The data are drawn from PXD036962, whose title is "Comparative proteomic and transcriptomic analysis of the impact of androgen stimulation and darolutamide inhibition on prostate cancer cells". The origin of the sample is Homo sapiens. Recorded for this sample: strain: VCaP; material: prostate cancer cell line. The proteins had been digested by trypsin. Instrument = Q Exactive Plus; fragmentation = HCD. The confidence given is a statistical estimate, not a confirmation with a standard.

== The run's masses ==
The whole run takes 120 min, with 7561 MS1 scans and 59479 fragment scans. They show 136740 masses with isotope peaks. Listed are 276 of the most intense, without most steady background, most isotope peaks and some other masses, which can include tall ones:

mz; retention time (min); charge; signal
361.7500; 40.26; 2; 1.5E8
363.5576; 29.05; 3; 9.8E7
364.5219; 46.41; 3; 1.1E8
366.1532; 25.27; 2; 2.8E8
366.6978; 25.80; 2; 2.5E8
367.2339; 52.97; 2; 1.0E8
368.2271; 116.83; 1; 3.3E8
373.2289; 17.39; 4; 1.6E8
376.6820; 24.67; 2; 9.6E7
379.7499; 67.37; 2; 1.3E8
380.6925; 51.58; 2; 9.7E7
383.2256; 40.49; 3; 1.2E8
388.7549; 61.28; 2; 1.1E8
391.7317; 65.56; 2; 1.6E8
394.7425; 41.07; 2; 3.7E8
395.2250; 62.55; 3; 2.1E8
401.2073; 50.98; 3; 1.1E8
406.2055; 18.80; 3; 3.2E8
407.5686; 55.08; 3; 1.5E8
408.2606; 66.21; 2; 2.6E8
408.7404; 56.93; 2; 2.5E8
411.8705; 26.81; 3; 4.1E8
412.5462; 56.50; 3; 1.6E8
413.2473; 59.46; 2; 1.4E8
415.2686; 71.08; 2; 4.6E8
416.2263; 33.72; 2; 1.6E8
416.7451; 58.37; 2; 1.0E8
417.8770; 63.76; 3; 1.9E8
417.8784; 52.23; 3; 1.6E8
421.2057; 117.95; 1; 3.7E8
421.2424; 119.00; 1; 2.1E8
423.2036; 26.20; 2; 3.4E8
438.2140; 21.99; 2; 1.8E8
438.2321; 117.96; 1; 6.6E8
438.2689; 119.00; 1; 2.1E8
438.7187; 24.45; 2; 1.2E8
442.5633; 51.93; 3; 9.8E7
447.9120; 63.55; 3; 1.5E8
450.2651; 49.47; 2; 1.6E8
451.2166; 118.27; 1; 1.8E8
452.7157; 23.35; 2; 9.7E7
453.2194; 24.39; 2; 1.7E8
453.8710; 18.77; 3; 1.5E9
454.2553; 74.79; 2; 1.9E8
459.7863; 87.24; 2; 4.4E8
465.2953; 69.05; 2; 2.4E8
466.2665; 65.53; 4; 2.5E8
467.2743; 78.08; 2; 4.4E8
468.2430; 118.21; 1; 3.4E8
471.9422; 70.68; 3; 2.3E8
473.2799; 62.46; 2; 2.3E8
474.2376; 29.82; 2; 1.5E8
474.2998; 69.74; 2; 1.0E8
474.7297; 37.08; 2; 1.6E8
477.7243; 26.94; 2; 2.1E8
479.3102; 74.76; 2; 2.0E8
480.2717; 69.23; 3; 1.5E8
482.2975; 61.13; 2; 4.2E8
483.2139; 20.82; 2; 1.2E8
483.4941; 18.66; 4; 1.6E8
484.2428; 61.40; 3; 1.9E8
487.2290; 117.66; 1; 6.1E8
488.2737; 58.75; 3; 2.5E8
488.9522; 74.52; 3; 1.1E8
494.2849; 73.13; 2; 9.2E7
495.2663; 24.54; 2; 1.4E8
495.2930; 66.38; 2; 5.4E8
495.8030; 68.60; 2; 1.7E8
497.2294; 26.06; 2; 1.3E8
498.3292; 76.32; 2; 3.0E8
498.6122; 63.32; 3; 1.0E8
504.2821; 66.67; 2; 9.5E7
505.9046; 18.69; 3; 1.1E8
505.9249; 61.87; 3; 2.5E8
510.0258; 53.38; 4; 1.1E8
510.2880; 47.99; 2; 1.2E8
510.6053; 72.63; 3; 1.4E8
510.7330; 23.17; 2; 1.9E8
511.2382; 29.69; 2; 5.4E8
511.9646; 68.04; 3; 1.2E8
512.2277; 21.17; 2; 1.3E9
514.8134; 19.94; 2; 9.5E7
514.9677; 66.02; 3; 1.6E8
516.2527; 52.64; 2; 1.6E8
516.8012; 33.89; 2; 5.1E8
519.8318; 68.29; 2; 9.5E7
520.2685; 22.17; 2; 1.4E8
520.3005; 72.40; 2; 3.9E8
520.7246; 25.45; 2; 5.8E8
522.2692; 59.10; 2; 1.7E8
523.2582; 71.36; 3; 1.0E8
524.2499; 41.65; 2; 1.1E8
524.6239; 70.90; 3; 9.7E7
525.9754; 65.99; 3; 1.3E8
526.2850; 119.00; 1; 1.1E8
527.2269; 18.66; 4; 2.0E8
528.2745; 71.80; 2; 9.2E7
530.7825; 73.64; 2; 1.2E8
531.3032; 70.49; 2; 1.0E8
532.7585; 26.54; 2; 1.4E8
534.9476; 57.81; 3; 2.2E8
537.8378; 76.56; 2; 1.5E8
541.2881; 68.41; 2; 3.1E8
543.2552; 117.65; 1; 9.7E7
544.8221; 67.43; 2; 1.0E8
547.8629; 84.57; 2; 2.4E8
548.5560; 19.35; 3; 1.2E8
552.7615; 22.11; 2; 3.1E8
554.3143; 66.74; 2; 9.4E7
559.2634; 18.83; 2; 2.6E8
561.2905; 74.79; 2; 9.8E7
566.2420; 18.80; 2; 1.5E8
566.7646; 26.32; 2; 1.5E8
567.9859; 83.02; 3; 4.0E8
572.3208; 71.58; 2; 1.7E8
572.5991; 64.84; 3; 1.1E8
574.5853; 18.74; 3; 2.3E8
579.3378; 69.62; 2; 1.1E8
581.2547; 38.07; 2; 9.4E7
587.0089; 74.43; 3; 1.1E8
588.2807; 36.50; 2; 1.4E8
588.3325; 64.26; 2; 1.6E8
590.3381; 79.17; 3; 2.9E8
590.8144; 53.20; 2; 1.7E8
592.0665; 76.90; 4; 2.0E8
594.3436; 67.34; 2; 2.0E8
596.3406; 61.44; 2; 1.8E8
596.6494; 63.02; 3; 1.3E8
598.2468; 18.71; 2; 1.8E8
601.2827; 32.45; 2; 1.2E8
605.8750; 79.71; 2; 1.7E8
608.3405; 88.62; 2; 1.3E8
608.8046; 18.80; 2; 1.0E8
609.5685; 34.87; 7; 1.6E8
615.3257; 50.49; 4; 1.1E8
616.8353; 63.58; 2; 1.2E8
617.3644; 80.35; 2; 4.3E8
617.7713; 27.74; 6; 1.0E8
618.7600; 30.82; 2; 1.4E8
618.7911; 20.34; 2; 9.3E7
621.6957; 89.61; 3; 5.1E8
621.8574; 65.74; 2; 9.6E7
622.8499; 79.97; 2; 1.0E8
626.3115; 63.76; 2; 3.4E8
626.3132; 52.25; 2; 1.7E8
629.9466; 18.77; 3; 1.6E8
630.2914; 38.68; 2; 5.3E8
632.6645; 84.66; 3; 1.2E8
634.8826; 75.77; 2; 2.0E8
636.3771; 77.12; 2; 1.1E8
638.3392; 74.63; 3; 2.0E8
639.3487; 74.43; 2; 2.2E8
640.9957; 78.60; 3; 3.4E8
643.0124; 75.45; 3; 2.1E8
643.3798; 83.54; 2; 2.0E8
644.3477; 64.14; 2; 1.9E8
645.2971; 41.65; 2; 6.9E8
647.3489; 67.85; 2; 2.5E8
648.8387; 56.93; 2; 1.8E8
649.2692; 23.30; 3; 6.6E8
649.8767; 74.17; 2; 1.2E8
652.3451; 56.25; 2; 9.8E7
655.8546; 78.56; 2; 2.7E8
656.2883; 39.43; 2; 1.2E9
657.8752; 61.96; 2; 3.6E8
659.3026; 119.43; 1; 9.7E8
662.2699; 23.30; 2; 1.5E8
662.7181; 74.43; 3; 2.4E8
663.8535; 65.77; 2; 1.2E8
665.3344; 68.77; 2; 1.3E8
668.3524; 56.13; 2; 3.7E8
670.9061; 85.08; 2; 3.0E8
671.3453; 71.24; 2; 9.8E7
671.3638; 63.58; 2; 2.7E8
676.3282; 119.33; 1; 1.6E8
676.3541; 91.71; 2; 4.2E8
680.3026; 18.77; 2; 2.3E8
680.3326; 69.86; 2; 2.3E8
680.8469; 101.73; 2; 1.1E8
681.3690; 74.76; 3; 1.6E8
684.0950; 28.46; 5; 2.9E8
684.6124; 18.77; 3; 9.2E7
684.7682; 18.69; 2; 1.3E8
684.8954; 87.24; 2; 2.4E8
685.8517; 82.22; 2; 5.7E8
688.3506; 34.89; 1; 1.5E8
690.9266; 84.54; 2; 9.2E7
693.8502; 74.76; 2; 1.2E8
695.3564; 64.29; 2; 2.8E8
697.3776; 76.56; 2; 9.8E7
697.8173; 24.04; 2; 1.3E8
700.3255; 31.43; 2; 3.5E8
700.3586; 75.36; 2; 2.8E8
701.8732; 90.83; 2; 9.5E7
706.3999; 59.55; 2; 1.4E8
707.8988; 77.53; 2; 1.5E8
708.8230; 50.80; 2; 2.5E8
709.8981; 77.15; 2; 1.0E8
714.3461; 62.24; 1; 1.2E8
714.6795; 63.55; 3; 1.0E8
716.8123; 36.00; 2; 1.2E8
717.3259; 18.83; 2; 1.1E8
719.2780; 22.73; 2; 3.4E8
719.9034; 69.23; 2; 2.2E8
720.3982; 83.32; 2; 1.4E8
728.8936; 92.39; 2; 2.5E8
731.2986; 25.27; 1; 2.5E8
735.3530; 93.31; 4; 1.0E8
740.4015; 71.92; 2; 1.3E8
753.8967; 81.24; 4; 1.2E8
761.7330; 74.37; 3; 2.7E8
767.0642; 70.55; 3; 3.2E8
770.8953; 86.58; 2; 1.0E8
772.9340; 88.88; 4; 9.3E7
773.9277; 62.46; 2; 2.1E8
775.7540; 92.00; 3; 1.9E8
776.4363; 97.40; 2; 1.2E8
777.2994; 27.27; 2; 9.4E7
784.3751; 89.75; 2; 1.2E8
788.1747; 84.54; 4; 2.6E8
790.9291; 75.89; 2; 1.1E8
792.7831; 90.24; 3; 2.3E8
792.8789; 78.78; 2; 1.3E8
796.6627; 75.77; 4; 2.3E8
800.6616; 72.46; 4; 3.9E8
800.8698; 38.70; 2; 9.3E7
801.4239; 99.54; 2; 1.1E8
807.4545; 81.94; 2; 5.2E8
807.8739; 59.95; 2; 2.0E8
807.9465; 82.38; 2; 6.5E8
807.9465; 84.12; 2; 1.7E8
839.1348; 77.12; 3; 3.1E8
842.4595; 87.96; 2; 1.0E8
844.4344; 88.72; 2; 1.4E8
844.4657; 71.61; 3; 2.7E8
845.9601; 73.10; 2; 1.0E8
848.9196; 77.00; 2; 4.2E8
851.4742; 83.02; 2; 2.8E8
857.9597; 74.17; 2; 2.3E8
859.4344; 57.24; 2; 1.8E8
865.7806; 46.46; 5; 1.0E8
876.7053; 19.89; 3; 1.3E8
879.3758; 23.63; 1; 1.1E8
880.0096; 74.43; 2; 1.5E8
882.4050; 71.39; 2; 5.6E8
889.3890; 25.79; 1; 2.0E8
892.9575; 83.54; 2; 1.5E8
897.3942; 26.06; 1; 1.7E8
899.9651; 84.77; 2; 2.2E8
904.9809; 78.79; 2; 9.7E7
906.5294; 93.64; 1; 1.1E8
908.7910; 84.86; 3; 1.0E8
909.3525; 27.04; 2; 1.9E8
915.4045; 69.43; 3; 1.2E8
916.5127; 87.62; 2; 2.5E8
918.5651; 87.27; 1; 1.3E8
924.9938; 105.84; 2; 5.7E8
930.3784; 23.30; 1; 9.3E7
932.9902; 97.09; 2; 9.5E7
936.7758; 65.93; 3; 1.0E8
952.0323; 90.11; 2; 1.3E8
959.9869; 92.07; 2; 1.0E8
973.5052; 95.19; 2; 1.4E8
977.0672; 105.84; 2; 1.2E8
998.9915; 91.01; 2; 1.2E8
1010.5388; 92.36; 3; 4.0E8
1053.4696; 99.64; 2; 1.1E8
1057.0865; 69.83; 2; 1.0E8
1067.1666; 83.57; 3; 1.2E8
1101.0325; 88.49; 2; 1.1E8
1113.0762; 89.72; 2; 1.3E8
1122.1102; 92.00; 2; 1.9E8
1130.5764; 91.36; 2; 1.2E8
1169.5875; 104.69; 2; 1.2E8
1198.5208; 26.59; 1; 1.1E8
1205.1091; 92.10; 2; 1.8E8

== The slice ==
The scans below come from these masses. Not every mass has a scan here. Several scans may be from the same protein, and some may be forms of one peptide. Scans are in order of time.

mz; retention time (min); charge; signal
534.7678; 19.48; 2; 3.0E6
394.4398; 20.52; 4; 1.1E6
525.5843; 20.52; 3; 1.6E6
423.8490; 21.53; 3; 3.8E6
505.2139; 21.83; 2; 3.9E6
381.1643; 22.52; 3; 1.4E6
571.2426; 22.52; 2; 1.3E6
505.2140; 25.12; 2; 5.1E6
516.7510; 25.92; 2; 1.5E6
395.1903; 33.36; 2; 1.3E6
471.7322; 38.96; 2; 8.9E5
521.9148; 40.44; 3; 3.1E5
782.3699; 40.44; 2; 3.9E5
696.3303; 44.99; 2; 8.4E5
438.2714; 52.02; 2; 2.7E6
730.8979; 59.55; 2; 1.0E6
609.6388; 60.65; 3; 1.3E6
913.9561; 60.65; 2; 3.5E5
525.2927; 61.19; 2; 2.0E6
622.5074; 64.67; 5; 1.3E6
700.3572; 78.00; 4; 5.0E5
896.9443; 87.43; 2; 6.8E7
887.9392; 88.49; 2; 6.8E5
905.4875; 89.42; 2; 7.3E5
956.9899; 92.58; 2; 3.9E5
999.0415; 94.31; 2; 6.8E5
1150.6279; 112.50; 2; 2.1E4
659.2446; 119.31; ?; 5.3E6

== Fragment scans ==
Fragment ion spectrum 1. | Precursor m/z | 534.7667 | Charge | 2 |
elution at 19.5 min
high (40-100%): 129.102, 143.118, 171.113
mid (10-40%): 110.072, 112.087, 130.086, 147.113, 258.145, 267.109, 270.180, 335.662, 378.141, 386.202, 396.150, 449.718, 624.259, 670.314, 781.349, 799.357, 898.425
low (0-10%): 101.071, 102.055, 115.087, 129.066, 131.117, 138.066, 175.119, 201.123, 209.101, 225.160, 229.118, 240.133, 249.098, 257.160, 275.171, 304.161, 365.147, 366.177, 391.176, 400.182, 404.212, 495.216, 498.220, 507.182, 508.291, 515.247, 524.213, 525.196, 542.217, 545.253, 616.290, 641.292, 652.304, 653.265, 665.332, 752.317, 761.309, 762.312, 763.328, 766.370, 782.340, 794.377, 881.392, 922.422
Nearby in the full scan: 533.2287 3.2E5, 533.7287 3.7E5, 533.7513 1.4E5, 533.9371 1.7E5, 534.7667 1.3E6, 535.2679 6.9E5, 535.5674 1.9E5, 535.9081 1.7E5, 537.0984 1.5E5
Ions assigned:
m/z 143.118: a_2
m/z 171.113: b_2
m/z 129.102: y_1-H2O
m/z 670.314: y_5
m/z 898.425: y_7
m/z 799.357: y_6
m/z 147.113: y_1
m/z 110.072: immonium H
m/z 396.150: int(EHE)
m/z 130.086: y_1-NH3
m/z 267.109: int(EH)
m/z 335.662: y_5 2+
m/z 449.718: y_7 2+
m/z 378.141: int(EHE-H2O)
m/z 258.145: y_2-NH3
m/z 781.349: y_6-H2O
m/z 386.202: y_3-H2O
m/z 270.180: b_3
m/z 495.216: int(VEHE)
m/z 515.247: y_4-H2O
m/z 404.212: y_3
m/z 665.332: b_6
m/z 229.118: int(VE)
m/z 201.123: int(VE-CO)
m/z 366.177: int(VEH)
m/z 275.171: y_2
m/z 524.213: int(HEEQ)
m/z 391.176: y_6-H2O 2+
m/z 257.160: y_2-H2O
m/z 525.196: int(EHEE)
m/z 249.098: int(EH-H2O)
m/z 102.055: immonium E
m/z 881.392: y_7-NH3
m/z 400.182: y_6 2+
m/z 101.071: immonium Q
m/z 782.340: y_6-NH3
m/z 652.304: y_5-H2O
m/z 922.422: b_8
Putative peptide: GIVEHEEQK
Certainty: 90%

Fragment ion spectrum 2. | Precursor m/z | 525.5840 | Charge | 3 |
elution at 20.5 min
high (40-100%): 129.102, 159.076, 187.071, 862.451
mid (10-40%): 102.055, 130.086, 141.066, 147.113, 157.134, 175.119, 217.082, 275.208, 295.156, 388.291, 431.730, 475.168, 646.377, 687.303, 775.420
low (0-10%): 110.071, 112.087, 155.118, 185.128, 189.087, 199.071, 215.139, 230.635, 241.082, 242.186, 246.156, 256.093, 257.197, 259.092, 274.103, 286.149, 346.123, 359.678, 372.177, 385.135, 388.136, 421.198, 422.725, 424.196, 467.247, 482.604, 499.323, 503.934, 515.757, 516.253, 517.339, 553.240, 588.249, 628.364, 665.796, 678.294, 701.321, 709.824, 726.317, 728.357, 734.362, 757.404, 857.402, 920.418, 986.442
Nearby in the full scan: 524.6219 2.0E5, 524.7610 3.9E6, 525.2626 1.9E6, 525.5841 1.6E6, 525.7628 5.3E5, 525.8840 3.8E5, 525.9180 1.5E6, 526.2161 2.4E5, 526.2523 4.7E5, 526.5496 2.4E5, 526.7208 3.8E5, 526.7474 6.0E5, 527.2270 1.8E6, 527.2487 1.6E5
Ions assigned:
m/z 295.156: y_4 2+
m/z 175.119: y_1
m/z 102.055: immonium E
m/z 157.134: a_2
m/z 687.303: y_10-NH3 2+
m/z 359.678: y_5 2+
m/z 112.087: immonium R-NH3
m/z 230.635: y_3 2+
m/z 986.442: b_8
m/z 421.198: y_9 3+
m/z 424.196: y_6 2+
m/z 857.402: b_7
m/z 286.149: y_2-H2O
m/z 701.321: y_5-NH3
m/z 728.357: b_6
m/z 553.240: y_8 2+
m/z 185.128: b_2
Putative peptide: ALEREEEEERER
Certainty: 99%

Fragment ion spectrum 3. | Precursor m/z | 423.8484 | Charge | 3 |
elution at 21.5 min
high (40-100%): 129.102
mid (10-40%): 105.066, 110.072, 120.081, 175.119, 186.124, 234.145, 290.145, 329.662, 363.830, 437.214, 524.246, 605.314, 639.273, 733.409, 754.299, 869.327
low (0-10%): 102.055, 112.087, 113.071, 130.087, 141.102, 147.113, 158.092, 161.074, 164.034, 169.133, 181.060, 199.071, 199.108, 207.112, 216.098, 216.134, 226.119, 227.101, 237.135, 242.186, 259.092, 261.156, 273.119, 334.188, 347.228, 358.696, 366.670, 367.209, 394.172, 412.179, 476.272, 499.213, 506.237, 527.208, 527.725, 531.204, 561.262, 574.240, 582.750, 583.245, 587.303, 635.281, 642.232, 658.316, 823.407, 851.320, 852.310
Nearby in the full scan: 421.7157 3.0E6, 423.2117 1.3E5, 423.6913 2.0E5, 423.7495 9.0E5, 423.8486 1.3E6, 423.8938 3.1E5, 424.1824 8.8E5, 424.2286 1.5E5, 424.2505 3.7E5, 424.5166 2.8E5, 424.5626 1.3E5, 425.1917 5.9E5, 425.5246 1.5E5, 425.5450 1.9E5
Ions assigned:
m/z 175.119: y_1
m/z 869.327: y_7
m/z 524.246: y_4
m/z 437.214: y_3
m/z 290.145: y_2
m/z 754.299: y_6
m/z 120.081: immonium F
m/z 639.273: y_5
m/z 216.098: b_2
m/z 583.245: y_10-NH3 2+
m/z 506.237: y_4-H2O
m/z 527.725: y_9 2+
m/z 273.119: b_3
m/z 158.092: y_1-NH3
m/z 112.087: immonium R-NH3
m/z 851.320: y_7-H2O
m/z 499.213: y_8 2+
m/z 582.750: y_10-H2O 2+
m/z 199.071: b_2-NH3
Putative peptide: SQGKDDDSFDR
Certainty: 99%

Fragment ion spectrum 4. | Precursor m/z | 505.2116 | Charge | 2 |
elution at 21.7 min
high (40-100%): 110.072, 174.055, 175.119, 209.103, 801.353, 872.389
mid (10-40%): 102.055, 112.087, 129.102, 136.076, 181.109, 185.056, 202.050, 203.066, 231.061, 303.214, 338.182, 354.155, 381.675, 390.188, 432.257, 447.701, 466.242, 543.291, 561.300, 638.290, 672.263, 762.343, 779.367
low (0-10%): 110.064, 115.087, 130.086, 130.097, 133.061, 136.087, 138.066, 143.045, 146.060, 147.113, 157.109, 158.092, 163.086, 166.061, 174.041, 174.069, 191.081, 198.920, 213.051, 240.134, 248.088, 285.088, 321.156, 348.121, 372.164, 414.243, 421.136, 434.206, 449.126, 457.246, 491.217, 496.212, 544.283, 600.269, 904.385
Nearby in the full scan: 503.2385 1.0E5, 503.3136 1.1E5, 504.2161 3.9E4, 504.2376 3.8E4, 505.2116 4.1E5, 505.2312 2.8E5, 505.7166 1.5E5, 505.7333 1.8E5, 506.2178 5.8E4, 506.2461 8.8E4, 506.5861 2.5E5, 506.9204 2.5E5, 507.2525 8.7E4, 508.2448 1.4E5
Ions assigned:
m/z 175.119: y_1
m/z 303.214: y_2
m/z 561.300: y_4
m/z 432.257: y_3
m/z 203.066: a_2
m/z 231.061: b_2
m/z 381.675: y_5-NH3 2+
m/z 779.367: y_5
m/z 762.343: y_5-NH3
m/z 447.701: y_6 2+
m/z 112.087: immonium R-NH3
m/z 543.291: y_4-H2O
m/z 102.055: immonium E
m/z 390.188: y_5 2+
m/z 158.092: y_1-NH3
m/z 496.212: precursor-H2O 2+
m/z 449.126: b_3
m/z 414.243: y_3-H2O
m/z 157.109: y_1-H2O
m/z 213.051: b_2-H2O
m/z 421.136: a_3
Putative peptide: DDW(diox)EEKR
Certainty: 90%

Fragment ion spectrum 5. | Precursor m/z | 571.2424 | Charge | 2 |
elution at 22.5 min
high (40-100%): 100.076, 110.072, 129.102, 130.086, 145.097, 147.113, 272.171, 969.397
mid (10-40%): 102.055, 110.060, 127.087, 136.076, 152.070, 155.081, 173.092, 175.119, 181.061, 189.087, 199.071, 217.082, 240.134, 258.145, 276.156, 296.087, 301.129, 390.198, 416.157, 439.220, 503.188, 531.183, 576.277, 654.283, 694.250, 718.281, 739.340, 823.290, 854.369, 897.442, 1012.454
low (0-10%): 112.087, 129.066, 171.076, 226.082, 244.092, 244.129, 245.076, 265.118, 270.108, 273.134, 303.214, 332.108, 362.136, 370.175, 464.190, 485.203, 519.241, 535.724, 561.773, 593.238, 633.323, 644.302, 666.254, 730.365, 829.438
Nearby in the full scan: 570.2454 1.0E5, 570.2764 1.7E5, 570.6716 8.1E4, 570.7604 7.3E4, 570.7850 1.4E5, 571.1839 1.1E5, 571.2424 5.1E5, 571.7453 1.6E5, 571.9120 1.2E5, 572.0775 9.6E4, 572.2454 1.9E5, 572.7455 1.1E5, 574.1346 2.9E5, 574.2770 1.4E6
Ions assigned:
m/z 129.102: y_1-H2O
m/z 145.097: a_2
m/z 147.113: y_1
m/z 110.072: immonium H
m/z 969.397: y_7
m/z 130.086: y_1-NH3
m/z 439.220: y_3
m/z 173.092: b_2
m/z 576.277: y_4
m/z 301.129: int(YH)
m/z 531.183: int(DDYH)
m/z 136.076: immonium Y
m/z 854.369: y_6
m/z 258.145: y_2-H2O
m/z 739.340: y_5
m/z 102.055: immonium E
m/z 276.156: y_2
m/z 217.082: int(TD)
m/z 155.081: b_2-H2O
m/z 189.087: int(TD-CO)
m/z 199.071: int(TD-H2O)
m/z 416.157: int(DYH)
m/z 535.724: y_8 2+
m/z 332.108: int(TDD)
m/z 273.134: int(YH-CO)
m/z 270.108: b_3-H2O
m/z 593.238: int(YHYE)
m/z 370.175: y_5 2+
m/z 485.203: y_7 2+
Putative peptide: ATDDYHYEK
Certainty: 99%

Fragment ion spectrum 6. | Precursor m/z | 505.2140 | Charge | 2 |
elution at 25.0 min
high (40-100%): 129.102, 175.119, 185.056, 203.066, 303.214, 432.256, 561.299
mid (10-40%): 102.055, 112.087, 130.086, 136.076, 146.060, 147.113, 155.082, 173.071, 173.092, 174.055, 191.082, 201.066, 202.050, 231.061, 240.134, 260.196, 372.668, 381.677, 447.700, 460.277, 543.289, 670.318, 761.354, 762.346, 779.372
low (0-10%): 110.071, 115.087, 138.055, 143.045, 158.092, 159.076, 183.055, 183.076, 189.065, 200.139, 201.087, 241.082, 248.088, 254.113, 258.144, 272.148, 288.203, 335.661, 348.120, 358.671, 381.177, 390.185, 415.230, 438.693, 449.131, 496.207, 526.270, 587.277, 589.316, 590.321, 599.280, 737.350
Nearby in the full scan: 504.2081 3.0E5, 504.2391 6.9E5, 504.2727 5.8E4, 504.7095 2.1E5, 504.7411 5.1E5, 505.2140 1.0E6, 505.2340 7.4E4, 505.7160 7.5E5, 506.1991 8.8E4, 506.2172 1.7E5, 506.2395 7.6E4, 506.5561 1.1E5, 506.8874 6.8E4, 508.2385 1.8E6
The same precursor as scan 4, but 3 min later. The peaks in common include scan 4's b_3, y_1, y_2, y_3, y_4, y_5, y_5 2+ and y_6 2+.
Ions assigned:
m/z 561.299: y_4
m/z 175.119: y_1
m/z 303.214: y_2
m/z 432.256: y_3
m/z 203.066: a_2
m/z 231.061: b_2
m/z 102.055: immonium E
m/z 761.354: y_5-H2O
m/z 779.372: y_5
m/z 381.677: y_5-NH3 2+
m/z 447.700: y_6 2+
m/z 762.346: y_5-NH3
m/z 543.289: y_4-H2O
m/z 112.087: immonium R-NH3
m/z 240.134: int(EK-H2O)
m/z 348.120: int(W(diox)E)
m/z 496.207: precursor-H2O 2+
m/z 272.148: y_4-H2O 2+
m/z 390.185: y_5 2+
m/z 258.144: int(EK)
m/z 158.092: y_1-NH3
m/z 438.693: y_6-H2O 2+
m/z 449.131: b_3
m/z 415.230: y_3-NH3
Putative peptide: DDW(diox)EEKR
Certainty: 90%

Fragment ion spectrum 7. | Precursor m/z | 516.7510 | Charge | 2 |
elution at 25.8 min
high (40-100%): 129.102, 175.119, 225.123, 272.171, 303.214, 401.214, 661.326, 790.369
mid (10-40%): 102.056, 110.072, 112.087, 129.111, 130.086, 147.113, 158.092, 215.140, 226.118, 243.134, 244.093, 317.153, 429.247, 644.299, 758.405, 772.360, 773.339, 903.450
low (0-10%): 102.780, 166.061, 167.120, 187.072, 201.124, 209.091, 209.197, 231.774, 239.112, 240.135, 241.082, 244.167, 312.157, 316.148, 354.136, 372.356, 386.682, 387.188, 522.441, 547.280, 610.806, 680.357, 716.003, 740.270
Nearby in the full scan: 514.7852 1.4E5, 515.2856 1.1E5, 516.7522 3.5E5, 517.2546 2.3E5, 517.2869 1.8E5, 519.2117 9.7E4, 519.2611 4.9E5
Ions assigned:
m/z 303.214: y_2
m/z 175.119: y_1
m/z 401.214: y_3-NH3
m/z 661.326: y_5
m/z 790.369: y_6
m/z 225.123: b_2-H2O
m/z 102.056: a_1
m/z 243.134: b_2
m/z 773.339: y_6-NH3
m/z 772.360: y_6-H2O
m/z 215.140: a_2
m/z 244.093: int(EN)
m/z 903.450: y_7
m/z 158.092: y_1-NH3
m/z 644.299: y_5-NH3
m/z 112.087: immonium R-NH3
m/z 547.280: y_4
m/z 386.682: y_6-H2O 2+
Putative peptide: (ac)-SLENEDKR
Certainty: 99%

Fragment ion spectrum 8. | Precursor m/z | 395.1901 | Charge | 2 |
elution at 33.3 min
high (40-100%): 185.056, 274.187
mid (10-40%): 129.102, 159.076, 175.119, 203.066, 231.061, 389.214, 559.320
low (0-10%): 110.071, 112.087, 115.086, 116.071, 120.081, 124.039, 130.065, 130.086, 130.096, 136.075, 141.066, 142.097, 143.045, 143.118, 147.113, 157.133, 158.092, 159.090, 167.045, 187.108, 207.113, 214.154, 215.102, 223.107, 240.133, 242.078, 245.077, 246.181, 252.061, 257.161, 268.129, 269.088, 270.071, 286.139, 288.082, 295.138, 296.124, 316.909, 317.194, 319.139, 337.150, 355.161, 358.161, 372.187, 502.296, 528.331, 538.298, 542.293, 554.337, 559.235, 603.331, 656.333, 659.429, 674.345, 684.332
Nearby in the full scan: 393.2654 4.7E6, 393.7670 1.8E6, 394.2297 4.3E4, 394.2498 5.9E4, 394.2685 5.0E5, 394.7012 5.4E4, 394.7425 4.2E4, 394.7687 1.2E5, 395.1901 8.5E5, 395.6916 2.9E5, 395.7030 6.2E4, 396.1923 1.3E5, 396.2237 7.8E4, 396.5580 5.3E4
Ions assigned:
m/z 274.187: y_2
m/z 389.214: y_3
m/z 559.320: y_5
m/z 203.066: a_2
m/z 175.119: y_1
m/z 231.061: b_2
m/z 288.082: b_3
m/z 187.108: int(DV-CO)
m/z 257.161: y_2-NH3
m/z 158.092: y_1-NH3
m/z 286.139: int(DGI)
m/z 502.296: y_4
m/z 674.345: y_6
m/z 372.187: y_3-NH3
m/z 215.102: int(DV)
m/z 656.333: y_6-H2O
m/z 542.293: y_5-NH3
m/z 270.071: b_3-H2O
m/z 112.087: immonium R-NH3
Putative peptide: DDGIDVR
Certainty: 50%
Not ruled out: DDGLDVR, 50%
Mass alone cannot separate the I and L versions.

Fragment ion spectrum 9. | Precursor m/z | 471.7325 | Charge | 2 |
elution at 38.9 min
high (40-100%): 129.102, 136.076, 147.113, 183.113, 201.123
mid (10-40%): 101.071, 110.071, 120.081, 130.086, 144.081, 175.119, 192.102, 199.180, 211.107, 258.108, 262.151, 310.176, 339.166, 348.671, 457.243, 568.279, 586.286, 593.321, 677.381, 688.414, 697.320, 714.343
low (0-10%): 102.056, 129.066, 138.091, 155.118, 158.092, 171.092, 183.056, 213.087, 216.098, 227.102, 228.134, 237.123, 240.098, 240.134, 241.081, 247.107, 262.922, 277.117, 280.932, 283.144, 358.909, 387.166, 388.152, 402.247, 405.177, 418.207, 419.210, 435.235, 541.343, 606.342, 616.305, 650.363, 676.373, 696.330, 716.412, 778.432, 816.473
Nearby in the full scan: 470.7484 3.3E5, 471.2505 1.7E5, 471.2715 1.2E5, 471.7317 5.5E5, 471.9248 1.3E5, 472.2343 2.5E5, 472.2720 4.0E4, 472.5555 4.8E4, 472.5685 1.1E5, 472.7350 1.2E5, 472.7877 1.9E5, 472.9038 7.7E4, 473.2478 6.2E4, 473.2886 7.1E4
Ions assigned:
m/z 136.076: immonium Y
m/z 129.102: y_1-H2O
m/z 201.123: a_2
m/z 147.113: y_1
m/z 310.176: y_2
m/z 697.320: y_5-NH3
m/z 120.081: immonium F
m/z 130.086: y_1-NH3
m/z 101.071: immonium Q
m/z 211.107: b_2-H2O
m/z 457.243: y_3
m/z 586.286: y_4
m/z 339.166: b_3-H2O
m/z 258.108: int(QE)
m/z 568.279: y_4-H2O
m/z 714.343: y_5
m/z 348.671: y_5-H2O 2+
m/z 696.330: y_5-H2O
m/z 405.177: int(QEF)
m/z 240.098: int(QE-H2O)
m/z 102.056: a_1
m/z 387.166: int(QEF-H2O)
m/z 277.117: int(EF)
m/z 228.134: int(VQ)
Putative peptide: EVQEFYK
Certainty: 99%

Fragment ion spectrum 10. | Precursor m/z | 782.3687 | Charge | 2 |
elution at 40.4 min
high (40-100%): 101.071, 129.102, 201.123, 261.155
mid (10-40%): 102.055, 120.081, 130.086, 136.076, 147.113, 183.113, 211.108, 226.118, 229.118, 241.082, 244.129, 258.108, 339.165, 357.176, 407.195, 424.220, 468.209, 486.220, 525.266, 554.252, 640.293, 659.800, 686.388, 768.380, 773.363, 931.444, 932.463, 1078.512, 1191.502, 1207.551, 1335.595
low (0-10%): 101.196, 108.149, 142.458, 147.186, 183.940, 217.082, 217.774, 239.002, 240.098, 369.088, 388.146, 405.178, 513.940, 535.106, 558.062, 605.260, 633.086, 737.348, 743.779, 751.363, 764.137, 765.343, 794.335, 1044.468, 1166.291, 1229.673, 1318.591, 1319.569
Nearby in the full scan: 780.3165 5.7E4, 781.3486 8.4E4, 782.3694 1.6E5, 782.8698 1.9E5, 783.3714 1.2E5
Compared with scan 9, the neutral mass is about 621.27 Da heavier. The peaks in common include scan 9's y_1. Shifted by that mass: that scan's y_2 to 931.444 (y_7 here), y_3 to 1078.512 (y_8 here), y_4 to 1207.551 (y_9 here).
Ions assigned:
m/z 129.102: y_1-H2O
m/z 201.123: a_2
m/z 261.155: y_2
m/z 101.071: immonium Q
m/z 147.113: y_1
m/z 339.165: b_3-H2O
m/z 258.108: int(QE)
m/z 136.076: immonium Y
m/z 931.444: y_7
m/z 525.266: y_4
m/z 102.055: a_1
m/z 120.081: immonium F
m/z 768.380: y_6
m/z 229.118: b_2
m/z 211.108: b_2-H2O
m/z 468.209: b_4-H2O
m/z 640.293: y_5
m/z 130.086: y_1-NH3
m/z 1078.512: y_8
m/z 1207.551: y_9
m/z 357.176: b_3
m/z 244.129: y_2-NH3
m/z 659.800: y_10-NH3 2+
m/z 773.363: precursor-H2O 2+
m/z 407.195: y_3-NH3
m/z 424.220: y_3
m/z 486.220: b_4
m/z 1318.591: y_10-NH3
m/z 240.098: int(QE-H2O)
m/z 217.082: int(DT)
m/z 751.363: y_6-NH3
m/z 405.178: int(QEF)
Putative peptide: EVQEFYKDTYNK
Certainty: 99%

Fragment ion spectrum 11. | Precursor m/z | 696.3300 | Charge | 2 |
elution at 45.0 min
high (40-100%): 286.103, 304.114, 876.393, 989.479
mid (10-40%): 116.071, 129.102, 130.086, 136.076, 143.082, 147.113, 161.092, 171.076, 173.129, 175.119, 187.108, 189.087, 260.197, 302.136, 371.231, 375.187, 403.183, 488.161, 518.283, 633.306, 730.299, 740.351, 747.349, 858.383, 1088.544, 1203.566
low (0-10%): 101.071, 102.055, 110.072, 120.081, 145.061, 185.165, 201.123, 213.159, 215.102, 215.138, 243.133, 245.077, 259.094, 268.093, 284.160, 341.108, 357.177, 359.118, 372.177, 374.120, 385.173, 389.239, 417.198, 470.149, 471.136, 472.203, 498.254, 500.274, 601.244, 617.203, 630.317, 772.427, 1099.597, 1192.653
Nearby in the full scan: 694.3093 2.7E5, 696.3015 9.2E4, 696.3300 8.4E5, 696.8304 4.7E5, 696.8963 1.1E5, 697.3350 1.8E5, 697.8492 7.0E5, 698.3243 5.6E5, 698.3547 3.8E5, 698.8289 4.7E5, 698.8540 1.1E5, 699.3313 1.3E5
Ions assigned:
m/z 304.114: b_3
m/z 989.479: y_8
m/z 876.393: y_7
m/z 286.103: b_3-H2O
m/z 747.349: y_6
m/z 129.102: y_1-H2O
m/z 161.092: a_2
m/z 187.108: int(DV-CO)
m/z 375.187: a_4
m/z 147.113: y_1
m/z 189.087: b_2
m/z 260.197: y_2
m/z 1203.566: y_10
m/z 171.076: b_2-H2O
m/z 488.161: int(ENDE)
m/z 403.183: b_4
m/z 1088.544: y_9
m/z 518.283: y_4
m/z 130.086: y_1-NH3
m/z 858.383: y_7-H2O
m/z 371.231: y_3-H2O
m/z 302.136: int(SDV)
m/z 633.306: y_5
m/z 389.239: y_3
m/z 215.102: int(DV)
m/z 215.138: int(LE-CO)
m/z 243.133: int(LE)
m/z 185.165: int(VL-CO)
m/z 102.055: immonium E
m/z 374.120: int(DEE)
m/z 341.108: int(END-H2O)
m/z 359.118: int(END)
m/z 245.077: int(DE)
m/z 357.177: int(LEN)
m/z 213.159: int(VL)
m/z 472.203: int(LEND)
m/z 498.254: b_5-H2O
m/z 259.094: int(EE)
m/z 500.274: y_4-H2O
m/z 385.173: b_4-H2O
m/z 372.177: int(EEI)
Putative peptide: TSDVLENDEEIK
Certainty: 99%

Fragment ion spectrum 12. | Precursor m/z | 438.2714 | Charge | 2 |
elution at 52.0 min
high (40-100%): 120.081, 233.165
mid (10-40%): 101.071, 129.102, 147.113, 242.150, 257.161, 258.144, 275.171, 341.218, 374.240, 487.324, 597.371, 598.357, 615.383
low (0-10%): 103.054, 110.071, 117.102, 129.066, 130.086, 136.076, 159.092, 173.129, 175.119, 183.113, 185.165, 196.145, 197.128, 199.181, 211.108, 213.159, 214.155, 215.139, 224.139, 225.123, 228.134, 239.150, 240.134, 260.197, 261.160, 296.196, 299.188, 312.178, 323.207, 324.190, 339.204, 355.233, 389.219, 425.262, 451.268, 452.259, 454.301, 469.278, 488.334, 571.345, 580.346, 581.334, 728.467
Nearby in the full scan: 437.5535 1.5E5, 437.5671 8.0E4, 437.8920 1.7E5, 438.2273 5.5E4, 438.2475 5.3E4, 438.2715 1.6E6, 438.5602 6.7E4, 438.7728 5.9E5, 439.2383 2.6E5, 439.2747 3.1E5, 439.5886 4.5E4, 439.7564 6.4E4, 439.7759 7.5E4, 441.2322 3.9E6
Ions assigned:
m/z 120.081: immonium F
m/z 233.165: a_2
m/z 598.357: y_5-NH3
m/z 258.144: y_2-NH3
m/z 275.171: y_2
m/z 615.383: y_5
m/z 129.102: y_1-H2O
m/z 374.240: y_3
m/z 242.150: int(IQ)
m/z 101.071: immonium Q
m/z 257.161: y_2-H2O
m/z 147.113: y_1
m/z 487.324: y_4
m/z 341.218: int(QLV)
m/z 130.086: y_1-NH3
m/z 228.134: int(VQ)
m/z 261.160: b_2
m/z 214.155: int(IQ-CO)
m/z 728.467: y_6
m/z 389.219: b_3
m/z 355.233: int(IQL)
m/z 469.278: int(QLVQ)
m/z 185.165: int(LV-CO)
m/z 213.159: int(LV)
m/z 454.301: int(IQLV)
Putative peptide: FIQLVQK
Certainty: 99%

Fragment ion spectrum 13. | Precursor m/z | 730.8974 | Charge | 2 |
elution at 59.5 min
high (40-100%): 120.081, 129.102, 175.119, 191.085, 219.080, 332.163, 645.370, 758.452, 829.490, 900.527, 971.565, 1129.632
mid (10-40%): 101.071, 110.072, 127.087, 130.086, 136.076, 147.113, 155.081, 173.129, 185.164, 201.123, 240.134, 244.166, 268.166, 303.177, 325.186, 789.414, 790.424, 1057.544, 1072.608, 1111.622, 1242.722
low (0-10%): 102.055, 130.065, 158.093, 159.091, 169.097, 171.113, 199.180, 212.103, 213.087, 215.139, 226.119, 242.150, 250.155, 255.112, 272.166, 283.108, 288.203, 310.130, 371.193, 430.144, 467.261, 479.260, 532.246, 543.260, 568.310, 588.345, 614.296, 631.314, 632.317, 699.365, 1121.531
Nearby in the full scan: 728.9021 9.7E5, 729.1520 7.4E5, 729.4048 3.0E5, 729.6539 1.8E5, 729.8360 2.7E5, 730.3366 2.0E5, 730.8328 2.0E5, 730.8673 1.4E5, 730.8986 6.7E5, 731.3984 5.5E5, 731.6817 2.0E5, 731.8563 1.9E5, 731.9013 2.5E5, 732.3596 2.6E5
Ions assigned:
m/z 1129.632: y_12
m/z 219.080: b_2
m/z 900.527: y_9
m/z 645.370: y_6
m/z 332.163: b_3
m/z 829.490: y_8
m/z 971.565: y_10
m/z 191.085: a_2
m/z 758.452: y_7
m/z 175.119: y_1
m/z 1072.608: y_11
m/z 268.166: b_3-CH4SO
m/z 1242.722: y_13
m/z 1111.622: y_12-H2O
m/z 155.081: b_2-CH4SO
m/z 325.186: b_4-CH4SO
m/z 242.150: int(ALG)
m/z 614.296: b_7-H2O
m/z 543.260: b_6-H2O
m/z 288.203: y_2
m/z 568.310: b_7-CH4SO
m/z 171.113: int(LG)
m/z 588.345: y_5
m/z 158.093: y_1-NH3
Putative peptide: M(ox)ALGTAAALGSNVIR
Certainty: 99%

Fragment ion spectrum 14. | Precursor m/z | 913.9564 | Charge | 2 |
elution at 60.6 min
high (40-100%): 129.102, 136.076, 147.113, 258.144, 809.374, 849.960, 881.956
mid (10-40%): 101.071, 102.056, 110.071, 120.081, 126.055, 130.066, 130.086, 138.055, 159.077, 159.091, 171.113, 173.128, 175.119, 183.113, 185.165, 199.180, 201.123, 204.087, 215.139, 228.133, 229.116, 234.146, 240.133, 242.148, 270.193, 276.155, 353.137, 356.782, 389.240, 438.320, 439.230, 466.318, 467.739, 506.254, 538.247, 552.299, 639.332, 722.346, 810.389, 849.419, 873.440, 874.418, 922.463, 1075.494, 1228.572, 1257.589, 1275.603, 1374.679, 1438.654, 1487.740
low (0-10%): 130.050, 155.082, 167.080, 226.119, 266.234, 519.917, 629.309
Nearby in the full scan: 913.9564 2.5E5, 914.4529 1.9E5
Ions assigned:
m/z 881.956: precursor-CH4SO 2+
m/z 136.076: immonium Y
m/z 147.113: y_1
m/z 129.102: y_1-H2O
m/z 258.144: y_2-H2O
m/z 276.155: y_2
m/z 130.086: y_1-NH3
m/z 389.240: y_3
m/z 1075.494: b_9
m/z 1275.603: b_11
m/z 1257.589: b_11-H2O
m/z 1438.654: b_12
m/z 552.299: y_4
m/z 438.320: a_4
m/z 1374.679: b_12-CH4SO
m/z 639.332: y_5
m/z 102.056: immonium E
m/z 270.193: b_2
m/z 538.247: b_9 2+
m/z 467.739: y_8-H2O 2+
m/z 466.318: b_4
m/z 629.309: b_11-H2O 2+
Putative peptide: RLPVM(ox)M(ox)DEALSYLEK
Certainty: 99%

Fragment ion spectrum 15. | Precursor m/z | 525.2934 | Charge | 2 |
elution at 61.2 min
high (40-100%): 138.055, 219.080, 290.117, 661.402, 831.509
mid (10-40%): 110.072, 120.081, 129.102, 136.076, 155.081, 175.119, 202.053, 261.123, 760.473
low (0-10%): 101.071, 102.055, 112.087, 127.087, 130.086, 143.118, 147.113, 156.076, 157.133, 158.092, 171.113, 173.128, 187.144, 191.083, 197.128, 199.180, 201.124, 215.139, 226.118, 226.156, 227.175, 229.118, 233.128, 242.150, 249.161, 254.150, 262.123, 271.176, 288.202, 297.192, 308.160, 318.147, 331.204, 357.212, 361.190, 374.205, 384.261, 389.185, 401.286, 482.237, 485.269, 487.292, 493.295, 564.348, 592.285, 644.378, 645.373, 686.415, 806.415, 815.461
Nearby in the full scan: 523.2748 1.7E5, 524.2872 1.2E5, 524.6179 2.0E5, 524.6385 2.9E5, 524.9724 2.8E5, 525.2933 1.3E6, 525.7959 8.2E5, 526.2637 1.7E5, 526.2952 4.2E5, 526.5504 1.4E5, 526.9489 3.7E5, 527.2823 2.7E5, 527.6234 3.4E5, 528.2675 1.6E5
Ions assigned:
m/z 661.402: y_5
m/z 219.080: b_2
m/z 290.117: b_3
m/z 831.509: y_7
m/z 175.119: y_1
m/z 760.473: y_6
m/z 136.076: immonium Y
m/z 261.123: int(PY)
m/z 155.081: b_2-CH4SO
m/z 374.205: int(PYL)
m/z 644.378: y_5-NH3
m/z 226.118: b_3-CH4SO
m/z 361.190: a_4
m/z 318.147: int(M(ox)AV)
m/z 233.128: int(PY-CO)
m/z 143.118: int(AV-CO)
m/z 199.180: int(LL-CO)
m/z 288.202: y_2
m/z 271.176: y_2-NH3
m/z 384.261: y_3-NH3
m/z 564.348: y_4
m/z 227.175: int(LL)
m/z 158.092: y_1-NH3
m/z 262.123: a_3
m/z 171.113: int(AV)
m/z 493.295: precursor-CH4SO 2+
m/z 197.128: int(VP)
m/z 191.083: a_2
m/z 331.204: y_5 2+
m/z 401.286: y_3
m/z 112.087: immonium R-NH3
m/z 487.292: int(PYLL)
m/z 389.185: b_4
Putative peptide: AM(ox)AVPYLLR
Certainty: 99%

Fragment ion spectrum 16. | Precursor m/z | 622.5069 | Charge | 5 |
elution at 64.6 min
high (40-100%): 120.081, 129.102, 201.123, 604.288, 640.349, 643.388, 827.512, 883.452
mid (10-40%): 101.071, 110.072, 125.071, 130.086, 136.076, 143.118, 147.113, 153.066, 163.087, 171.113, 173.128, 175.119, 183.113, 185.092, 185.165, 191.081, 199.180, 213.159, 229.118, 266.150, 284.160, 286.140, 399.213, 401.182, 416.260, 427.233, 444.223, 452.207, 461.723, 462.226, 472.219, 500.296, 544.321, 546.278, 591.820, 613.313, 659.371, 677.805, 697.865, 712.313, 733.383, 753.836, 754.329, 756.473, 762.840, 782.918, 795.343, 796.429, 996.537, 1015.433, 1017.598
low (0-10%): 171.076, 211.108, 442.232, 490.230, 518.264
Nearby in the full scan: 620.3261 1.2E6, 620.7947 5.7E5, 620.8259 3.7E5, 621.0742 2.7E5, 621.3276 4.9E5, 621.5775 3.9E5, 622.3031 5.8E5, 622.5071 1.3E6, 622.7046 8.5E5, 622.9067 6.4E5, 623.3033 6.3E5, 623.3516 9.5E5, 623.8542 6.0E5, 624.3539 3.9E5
Ions assigned:
m/z 640.349: y_11 2+
m/z 604.288: b_11 2+
m/z 201.123: int(TV)
m/z 883.452: y_7
m/z 120.081: immonium F
m/z 175.119: y_1
m/z 677.805: b_12 2+
m/z 996.537: y_8
m/z 546.278: y_4
m/z 173.128: int(TV-CO)
m/z 110.072: immonium H
m/z 733.383: y_13 2+
m/z 659.371: y_5
m/z 762.840: b_14-H2O 2+
m/z 697.865: y_12 2+
m/z 185.165: int(VI-CO)
m/z 229.118: int(DL)
m/z 796.429: y_6
m/z 782.918: y_14 2+
m/z 185.092: int(PS)
m/z 213.159: int(VI)
m/z 712.313: b_13-H2O 2+
m/z 284.160: int(PSV)
m/z 183.113: int(TV-H2O)
m/z 427.233: y_11 3+
m/z 452.207: b_12 3+
m/z 591.820: y_10 2+
m/z 399.213: y_3
m/z 143.118: int(LG-CO)
m/z 266.150: y_6 3+
m/z 462.226: b_8 2+ M+1
m/z 461.723: b_8 2+
m/z 171.113: int(LG)
m/z 101.071: immonium Q
m/z 286.140: int(DLG)
m/z 518.264: b_9 2+
m/z 442.232: y_7 2+
Putative peptide: KIAQNDHDLGDM(ox)STVADPSVISHLFSHR selected as M+2
Certainty: 99%

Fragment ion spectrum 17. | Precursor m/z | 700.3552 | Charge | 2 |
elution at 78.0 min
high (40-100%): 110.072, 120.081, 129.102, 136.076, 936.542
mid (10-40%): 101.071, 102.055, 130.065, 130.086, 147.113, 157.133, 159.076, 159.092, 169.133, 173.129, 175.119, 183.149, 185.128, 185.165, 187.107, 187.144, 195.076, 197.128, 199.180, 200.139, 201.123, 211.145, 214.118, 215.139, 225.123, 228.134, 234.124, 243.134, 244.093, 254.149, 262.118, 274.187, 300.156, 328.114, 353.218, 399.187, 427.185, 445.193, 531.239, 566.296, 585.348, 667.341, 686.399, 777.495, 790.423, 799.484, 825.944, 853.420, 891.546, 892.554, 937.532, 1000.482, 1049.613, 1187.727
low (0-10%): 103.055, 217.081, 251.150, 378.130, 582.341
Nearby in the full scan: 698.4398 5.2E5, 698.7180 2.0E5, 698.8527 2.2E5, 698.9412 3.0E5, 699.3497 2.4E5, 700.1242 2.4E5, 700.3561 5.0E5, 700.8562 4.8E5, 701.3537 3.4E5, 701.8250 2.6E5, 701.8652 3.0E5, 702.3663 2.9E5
Ions assigned:
m/z 120.081: immonium F
m/z 129.102: y_1-H2O
m/z 215.139: a_2
m/z 147.113: y_1
m/z 201.123: y_2-NH3
m/z 667.341: y_7
m/z 853.420: y_8
m/z 225.123: b_2-H2O
m/z 130.086: y_1-NH3
m/z 1000.482: y_9
m/z 102.055: a_1
m/z 159.092: immonium W
m/z 566.296: y_6
m/z 300.156: b_3
m/z 200.139: y_2-H2O
m/z 243.134: b_2
Putative peptide: ELGVFWTGSGFAK selected as M+1
Certainty: 99%

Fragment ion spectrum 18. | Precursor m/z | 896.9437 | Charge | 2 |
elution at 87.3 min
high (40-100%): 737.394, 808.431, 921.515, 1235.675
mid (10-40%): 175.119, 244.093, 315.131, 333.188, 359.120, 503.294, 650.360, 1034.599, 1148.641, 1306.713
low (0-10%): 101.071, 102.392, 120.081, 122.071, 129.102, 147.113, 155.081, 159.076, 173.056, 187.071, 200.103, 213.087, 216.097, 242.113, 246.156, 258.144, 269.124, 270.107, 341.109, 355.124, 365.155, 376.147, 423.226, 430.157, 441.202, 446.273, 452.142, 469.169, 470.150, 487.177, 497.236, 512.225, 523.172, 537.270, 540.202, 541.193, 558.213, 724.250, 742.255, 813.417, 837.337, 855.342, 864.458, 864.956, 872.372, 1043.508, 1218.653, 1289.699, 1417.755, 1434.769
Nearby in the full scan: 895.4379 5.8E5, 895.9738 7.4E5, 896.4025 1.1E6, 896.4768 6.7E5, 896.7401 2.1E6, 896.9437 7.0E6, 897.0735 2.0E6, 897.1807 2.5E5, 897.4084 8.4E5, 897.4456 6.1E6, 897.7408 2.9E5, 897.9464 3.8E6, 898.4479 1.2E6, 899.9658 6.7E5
Ions assigned:
m/z 921.515: y_9
m/z 808.431: y_8
m/z 1235.675: y_12
m/z 737.394: y_7
m/z 1306.713: y_13
m/z 1148.641: y_11
m/z 503.294: y_5
m/z 1034.599: y_10
m/z 244.093: b_3
m/z 650.360: y_6
m/z 333.188: y_3
m/z 359.120: b_4
m/z 175.119: y_1
m/z 315.131: int(ADQ)
m/z 187.071: int(DA)
m/z 173.056: b_2
m/z 558.213: b_6
m/z 855.342: b_9-NH3
m/z 469.169: b_5-H2O
m/z 341.109: b_4-H2O
m/z 246.156: y_2
m/z 487.177: b_5
m/z 101.071: immonium Q
m/z 446.273: y_4
m/z 540.202: b_6-H2O
m/z 872.372: b_9
m/z 470.150: b_5-NH3
m/z 1218.653: y_12-NH3
m/z 120.081: immonium F
m/z 258.144: int(GLS)
m/z 200.103: int(QA)
m/z 541.193: b_6-NH3
m/z 216.097: a_3
m/z 1434.769: y_14
m/z 430.157: int(DADQ)
m/z 1417.755: y_14-NH3
m/z 159.076: int(AS)
Putative peptide: GDADQASNILASFGLSAR
Certainty: 99%

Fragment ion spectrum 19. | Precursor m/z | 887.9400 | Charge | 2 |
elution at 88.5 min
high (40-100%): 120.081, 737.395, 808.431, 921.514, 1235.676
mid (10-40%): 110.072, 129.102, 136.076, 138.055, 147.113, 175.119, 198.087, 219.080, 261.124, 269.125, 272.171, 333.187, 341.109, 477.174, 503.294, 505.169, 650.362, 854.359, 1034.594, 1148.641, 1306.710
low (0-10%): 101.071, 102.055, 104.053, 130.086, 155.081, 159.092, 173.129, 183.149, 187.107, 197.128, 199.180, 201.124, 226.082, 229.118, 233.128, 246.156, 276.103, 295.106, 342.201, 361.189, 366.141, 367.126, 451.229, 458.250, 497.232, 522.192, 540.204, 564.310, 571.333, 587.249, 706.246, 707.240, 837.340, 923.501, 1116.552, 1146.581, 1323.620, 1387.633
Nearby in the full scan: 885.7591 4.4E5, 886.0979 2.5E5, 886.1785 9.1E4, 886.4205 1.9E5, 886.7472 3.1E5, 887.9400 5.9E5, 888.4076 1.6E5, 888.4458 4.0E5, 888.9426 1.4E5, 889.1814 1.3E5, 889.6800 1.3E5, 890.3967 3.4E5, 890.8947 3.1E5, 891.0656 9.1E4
Relative to scan 18, the neutral mass is about 18.01 Da lighter. Recurring here: that scan's y_6, y_7, y_8, y_9, y_10, y_11, y_12 and y_13. Shifted by that mass: scan 18's b_3 to 226.082, b_4 to 341.109, b_6 to 540.204, b_9 to 854.359.
Ions assigned:
m/z 921.514: y_9
m/z 808.431: y_8
m/z 1235.676: y_12
m/z 737.395: y_7
m/z 120.081: immonium F
m/z 175.119: y_1
m/z 1306.710: y_13
m/z 1148.641: y_11
m/z 341.109: b_4
m/z 1034.594: y_10
m/z 503.294: y_5
m/z 650.362: y_6
m/z 333.187: y_3
m/z 854.359: b_9
m/z 198.087: a_3
m/z 173.129: int(LS-CO)
m/z 226.082: b_3
m/z 101.071: immonium Q
m/z 522.192: b_6-H2O
m/z 246.156: y_2
m/z 201.124: int(LS)
m/z 540.204: b_6
m/z 837.340: b_9-NH3
Putative peptide: GD(-h2o)ADQASNILASFGLSAR
Certainty: 70%
Not ruled out: GDAD(-h2o)QASNILASFGLSAR, 20%; other, 10%
Too few site-determining ions to place the modification firmly.

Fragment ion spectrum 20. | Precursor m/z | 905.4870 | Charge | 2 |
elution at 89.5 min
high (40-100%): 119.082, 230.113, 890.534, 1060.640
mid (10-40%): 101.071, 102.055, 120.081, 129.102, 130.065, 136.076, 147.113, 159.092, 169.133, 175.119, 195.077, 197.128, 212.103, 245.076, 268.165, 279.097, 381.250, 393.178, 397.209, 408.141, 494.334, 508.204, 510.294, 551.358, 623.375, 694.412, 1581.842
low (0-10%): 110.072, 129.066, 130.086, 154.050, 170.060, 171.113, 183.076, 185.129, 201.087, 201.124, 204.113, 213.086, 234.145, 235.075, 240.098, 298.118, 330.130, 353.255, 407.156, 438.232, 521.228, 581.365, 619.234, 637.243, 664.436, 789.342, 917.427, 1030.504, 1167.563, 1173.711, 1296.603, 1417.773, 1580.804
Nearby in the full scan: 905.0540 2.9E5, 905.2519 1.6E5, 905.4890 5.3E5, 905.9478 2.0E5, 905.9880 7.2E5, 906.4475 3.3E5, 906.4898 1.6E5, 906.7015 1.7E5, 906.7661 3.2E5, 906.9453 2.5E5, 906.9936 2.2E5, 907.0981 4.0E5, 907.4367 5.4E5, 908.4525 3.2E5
Ions assigned:
m/z 890.534: y_8
m/z 230.113: b_2
m/z 1060.640: y_10
m/z 129.102: y_1-H2O
m/z 381.250: int(IGIP)
m/z 268.165: int(GIP)
m/z 408.141: int(YDE)
m/z 397.209: y_3
m/z 510.294: y_4
m/z 136.076: immonium Y
m/z 147.113: y_1
m/z 694.412: y_6
m/z 212.103: b_2-H2O
m/z 245.076: int(DE)
m/z 623.375: y_5
m/z 494.334: int(PVALL)
m/z 101.071: immonium Q
m/z 279.097: int(YD)
m/z 197.128: int(PV)
m/z 393.178: b_3
m/z 508.204: b_4
m/z 102.055: immonium E
m/z 169.133: int(PV-CO)
m/z 637.243: b_5
m/z 213.086: b_2-NH3
m/z 130.086: y_1-NH3
m/z 1173.711: y_11
m/z 521.228: int(YDEI)
m/z 619.234: b_5-H2O
m/z 201.124: int(LS)
m/z 171.113: int(IG)
m/z 407.156: int(QYD)
m/z 789.342: b_7-H2O
m/z 581.365: int(PVALLS)
m/z 185.129: int(AL)
Putative peptide: TQYDEIGIPVALLSYK
Certainty: 99%

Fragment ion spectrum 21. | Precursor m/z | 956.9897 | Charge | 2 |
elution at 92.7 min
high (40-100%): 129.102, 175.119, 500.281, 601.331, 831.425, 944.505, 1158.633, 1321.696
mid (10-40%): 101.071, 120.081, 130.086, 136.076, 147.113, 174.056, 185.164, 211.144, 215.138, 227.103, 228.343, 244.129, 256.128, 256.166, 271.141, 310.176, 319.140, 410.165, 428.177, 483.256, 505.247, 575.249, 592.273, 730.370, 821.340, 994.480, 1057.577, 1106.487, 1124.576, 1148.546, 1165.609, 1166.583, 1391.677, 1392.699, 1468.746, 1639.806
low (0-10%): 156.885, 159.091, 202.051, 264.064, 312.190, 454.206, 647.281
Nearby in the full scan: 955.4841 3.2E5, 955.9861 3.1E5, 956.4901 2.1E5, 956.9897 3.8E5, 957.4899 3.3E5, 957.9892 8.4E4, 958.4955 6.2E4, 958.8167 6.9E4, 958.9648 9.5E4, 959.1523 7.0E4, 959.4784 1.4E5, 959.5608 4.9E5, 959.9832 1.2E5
Ions assigned:
m/z 1158.633: y_10
m/z 831.425: y_7
m/z 1321.696: y_11
m/z 944.505: y_8
m/z 175.119: y_1
m/z 500.281: y_4
m/z 601.331: y_5
m/z 1057.577: y_9
m/z 136.076: immonium Y
m/z 120.081: immonium F
m/z 730.370: y_6
m/z 256.128: b_3-H2O
m/z 428.177: b_5-NH3
m/z 1468.746: y_12
m/z 319.140: int(GNF)
m/z 1639.806: y_14
m/z 1166.583: b_11-NH3
m/z 271.141: int(VGN)
m/z 244.129: int(SVG)
m/z 575.249: b_6-NH3
m/z 592.273: b_6
m/z 483.256: y_4-NH3
m/z 211.144: int(PL)
m/z 215.138: int(TL)
m/z 312.190: int(TPL)
Putative peptide: SSVGNFYTLLTETPLDR
Certainty: 99%

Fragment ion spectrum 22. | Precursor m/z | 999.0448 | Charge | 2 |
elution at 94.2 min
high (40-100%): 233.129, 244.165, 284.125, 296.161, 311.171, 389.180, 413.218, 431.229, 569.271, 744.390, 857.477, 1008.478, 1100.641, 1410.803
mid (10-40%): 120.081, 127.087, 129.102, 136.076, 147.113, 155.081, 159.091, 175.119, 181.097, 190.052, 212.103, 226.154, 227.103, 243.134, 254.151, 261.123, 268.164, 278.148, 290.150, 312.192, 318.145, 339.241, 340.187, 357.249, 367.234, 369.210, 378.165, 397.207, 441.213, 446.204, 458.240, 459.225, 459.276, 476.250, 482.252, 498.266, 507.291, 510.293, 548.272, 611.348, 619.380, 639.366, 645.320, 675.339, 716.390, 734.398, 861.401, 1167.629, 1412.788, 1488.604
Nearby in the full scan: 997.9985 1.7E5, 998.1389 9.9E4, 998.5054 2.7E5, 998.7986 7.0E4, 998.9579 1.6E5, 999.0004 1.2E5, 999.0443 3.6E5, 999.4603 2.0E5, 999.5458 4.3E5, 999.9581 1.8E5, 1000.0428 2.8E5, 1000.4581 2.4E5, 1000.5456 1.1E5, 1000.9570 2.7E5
Ions assigned:
m/z 244.165: y_2
m/z 296.161: b_3
m/z 389.180: int(PYQ)
m/z 569.271: b_5-H2O
m/z 431.229: a_4
m/z 1100.641: y_10
m/z 1410.803: y_13
m/z 311.171: int(PNV)
m/z 446.204: int(GPYQ)
m/z 459.225: b_4
m/z 147.113: y_1
m/z 278.148: b_3-H2O
m/z 441.213: b_4-H2O
m/z 367.234: int(PVGI)
m/z 129.102: y_1-H2O
m/z 645.320: int(PVGIDY)
m/z 357.249: y_3
m/z 136.076: immonium Y
m/z 181.097: b_2-H2O
m/z 716.390: y_6-H2O
m/z 507.291: int(PNVPV)
m/z 378.165: int(DYV)
m/z 318.145: int(GPY)
m/z 619.380: y_5
m/z 254.151: int(PVG)
m/z 226.154: y_2-H2O
m/z 734.398: y_6
m/z 339.241: y_3-H2O
m/z 268.164: a_3
Putative peptide: (fo)-IGPYQPNVPVGIDYVIPK
Certainty: 80%
Not ruled out: other, 20%

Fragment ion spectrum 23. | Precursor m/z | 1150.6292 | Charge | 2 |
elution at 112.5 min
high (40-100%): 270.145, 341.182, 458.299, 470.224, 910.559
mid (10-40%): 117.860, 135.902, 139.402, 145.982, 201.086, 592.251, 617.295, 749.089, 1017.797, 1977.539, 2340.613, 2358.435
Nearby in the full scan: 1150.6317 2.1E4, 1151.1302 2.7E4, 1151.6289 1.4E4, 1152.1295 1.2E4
Ions assigned:
m/z 470.224: b_4
m/z 341.182: b_3
m/z 458.299: y_4
m/z 270.145: b_2
m/z 910.559: y_8
m/z 617.295: b_5
m/z 201.086: int(AE)
Putative peptide: (fo)-QLAEFVPLDYSVPIEIPTIK
Certainty: 40%
Not ruled out: other, 60%

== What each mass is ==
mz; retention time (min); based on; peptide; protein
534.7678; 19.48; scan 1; GIVEHEEQK; C9orf78
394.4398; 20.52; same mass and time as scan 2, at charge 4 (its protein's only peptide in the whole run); ALEREEEEERER; PRPF40B (rests on one peptide)
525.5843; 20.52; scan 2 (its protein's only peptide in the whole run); ALEREEEEERER; PRPF40B (rests on one peptide)
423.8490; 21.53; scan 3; SQGKDDDSFDR; MLPH
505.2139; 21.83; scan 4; DDW(diox)EEKR; MATR3
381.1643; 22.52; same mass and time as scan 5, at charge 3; ATDDYHYEK; C9orf78
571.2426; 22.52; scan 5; ATDDYHYEK; C9orf78
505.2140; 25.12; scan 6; DDW(diox)EEKR; MATR3
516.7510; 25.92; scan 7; (ac)-SLENEDKR; MYT1
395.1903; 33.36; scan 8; DDGIDVR (I or L uncertain); HECTD3 (or a close relative)
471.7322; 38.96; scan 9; EVQEFYK; CD9
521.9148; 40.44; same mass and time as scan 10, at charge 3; EVQEFYKDTYNK; CD9
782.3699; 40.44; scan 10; EVQEFYKDTYNK; CD9
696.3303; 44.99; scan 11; TSDVLENDEEIK; MYT1
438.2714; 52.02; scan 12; FIQLVQK; HECTD3
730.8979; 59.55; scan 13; M(ox)ALGTAAALGSNVIR; MLPH
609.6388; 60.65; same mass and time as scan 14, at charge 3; RLPVM(ox)M(ox)DEALSYLEK; ALG5
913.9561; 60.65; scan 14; RLPVM(ox)M(ox)DEALSYLEK; ALG5
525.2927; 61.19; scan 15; AM(ox)AVPYLLR; MLPH
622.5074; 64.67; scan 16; KIAQNDHDLGDM(ox)STVADPSVISHLFSHR selected as M+2; ACSS2
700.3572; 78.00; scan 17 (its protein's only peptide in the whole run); ELGVFWTGSGFAK selected as M+1; SPPL2B (rests on one peptide)
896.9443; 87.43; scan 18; GDADQASNILASFGLSAR; MATR3
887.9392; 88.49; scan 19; GD(-h2o)ADQASNILASFGLSAR (site uncertain); MATR3
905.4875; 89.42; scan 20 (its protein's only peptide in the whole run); TQYDEIGIPVALLSYK; SPPL2B (rests on one peptide)
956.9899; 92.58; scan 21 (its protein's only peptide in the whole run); SSVGNFYTLLTETPLDR; PCDHB8 (rests on one peptide)
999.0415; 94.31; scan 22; (fo)-IGPYQPNVPVGIDYVIPK (uncertain); MATR3, if the peptide is right
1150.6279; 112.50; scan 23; (fo)-QLAEFVPLDYSVPIEIPTIK (only a guess); MRPS30, if the peptide is right
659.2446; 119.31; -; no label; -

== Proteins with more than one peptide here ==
- Scans 1 and 5: 2 peptides of Splicing factor C9orf78 (C9orf78, Q9NZ63). These scans cover residues 128-136 and 273-281 of its 289 residues.
- Scans 3, 13 and 15: 3 peptides of Melanophilin (MLPH, Q9BV36). These scans cover residues 285-299, 540-548 and 557-567 of its 600 residues.
- Scans 4, 6, 18 and 19: 2 peptides of Matrin-3 (MATR3, P43243). These scans cover residues 103-120 and 176-182 of its 847 residues. Scan 22 may belong here too.
- Scans 7 and 11: 2 peptides of Myelin transcription factor 1 (MYT1, Q01538). These scans cover residues 2-9 and 994-1005 of its 1121 residues.
- Scans 8 and 12: 2 peptides of E3 ubiquitin-protein ligase HECTD3 (HECTD3, Q5T447). These scans cover residues 358-364 and 699-705 of its 861 residues. 1 of the peptides could also come from a close relative.
- Scans 9 and 10: 2 peptides of CD9 antigen (CD9, P21926). These scans cover residues 120-131 of its 228 residues.
- Scans 17 and 20: 2 peptides of Signal peptide peptidase-like 2B (SPPL2B, Q8TCT7). These scans cover residues 131-146 and 494-506 of its 592 residues.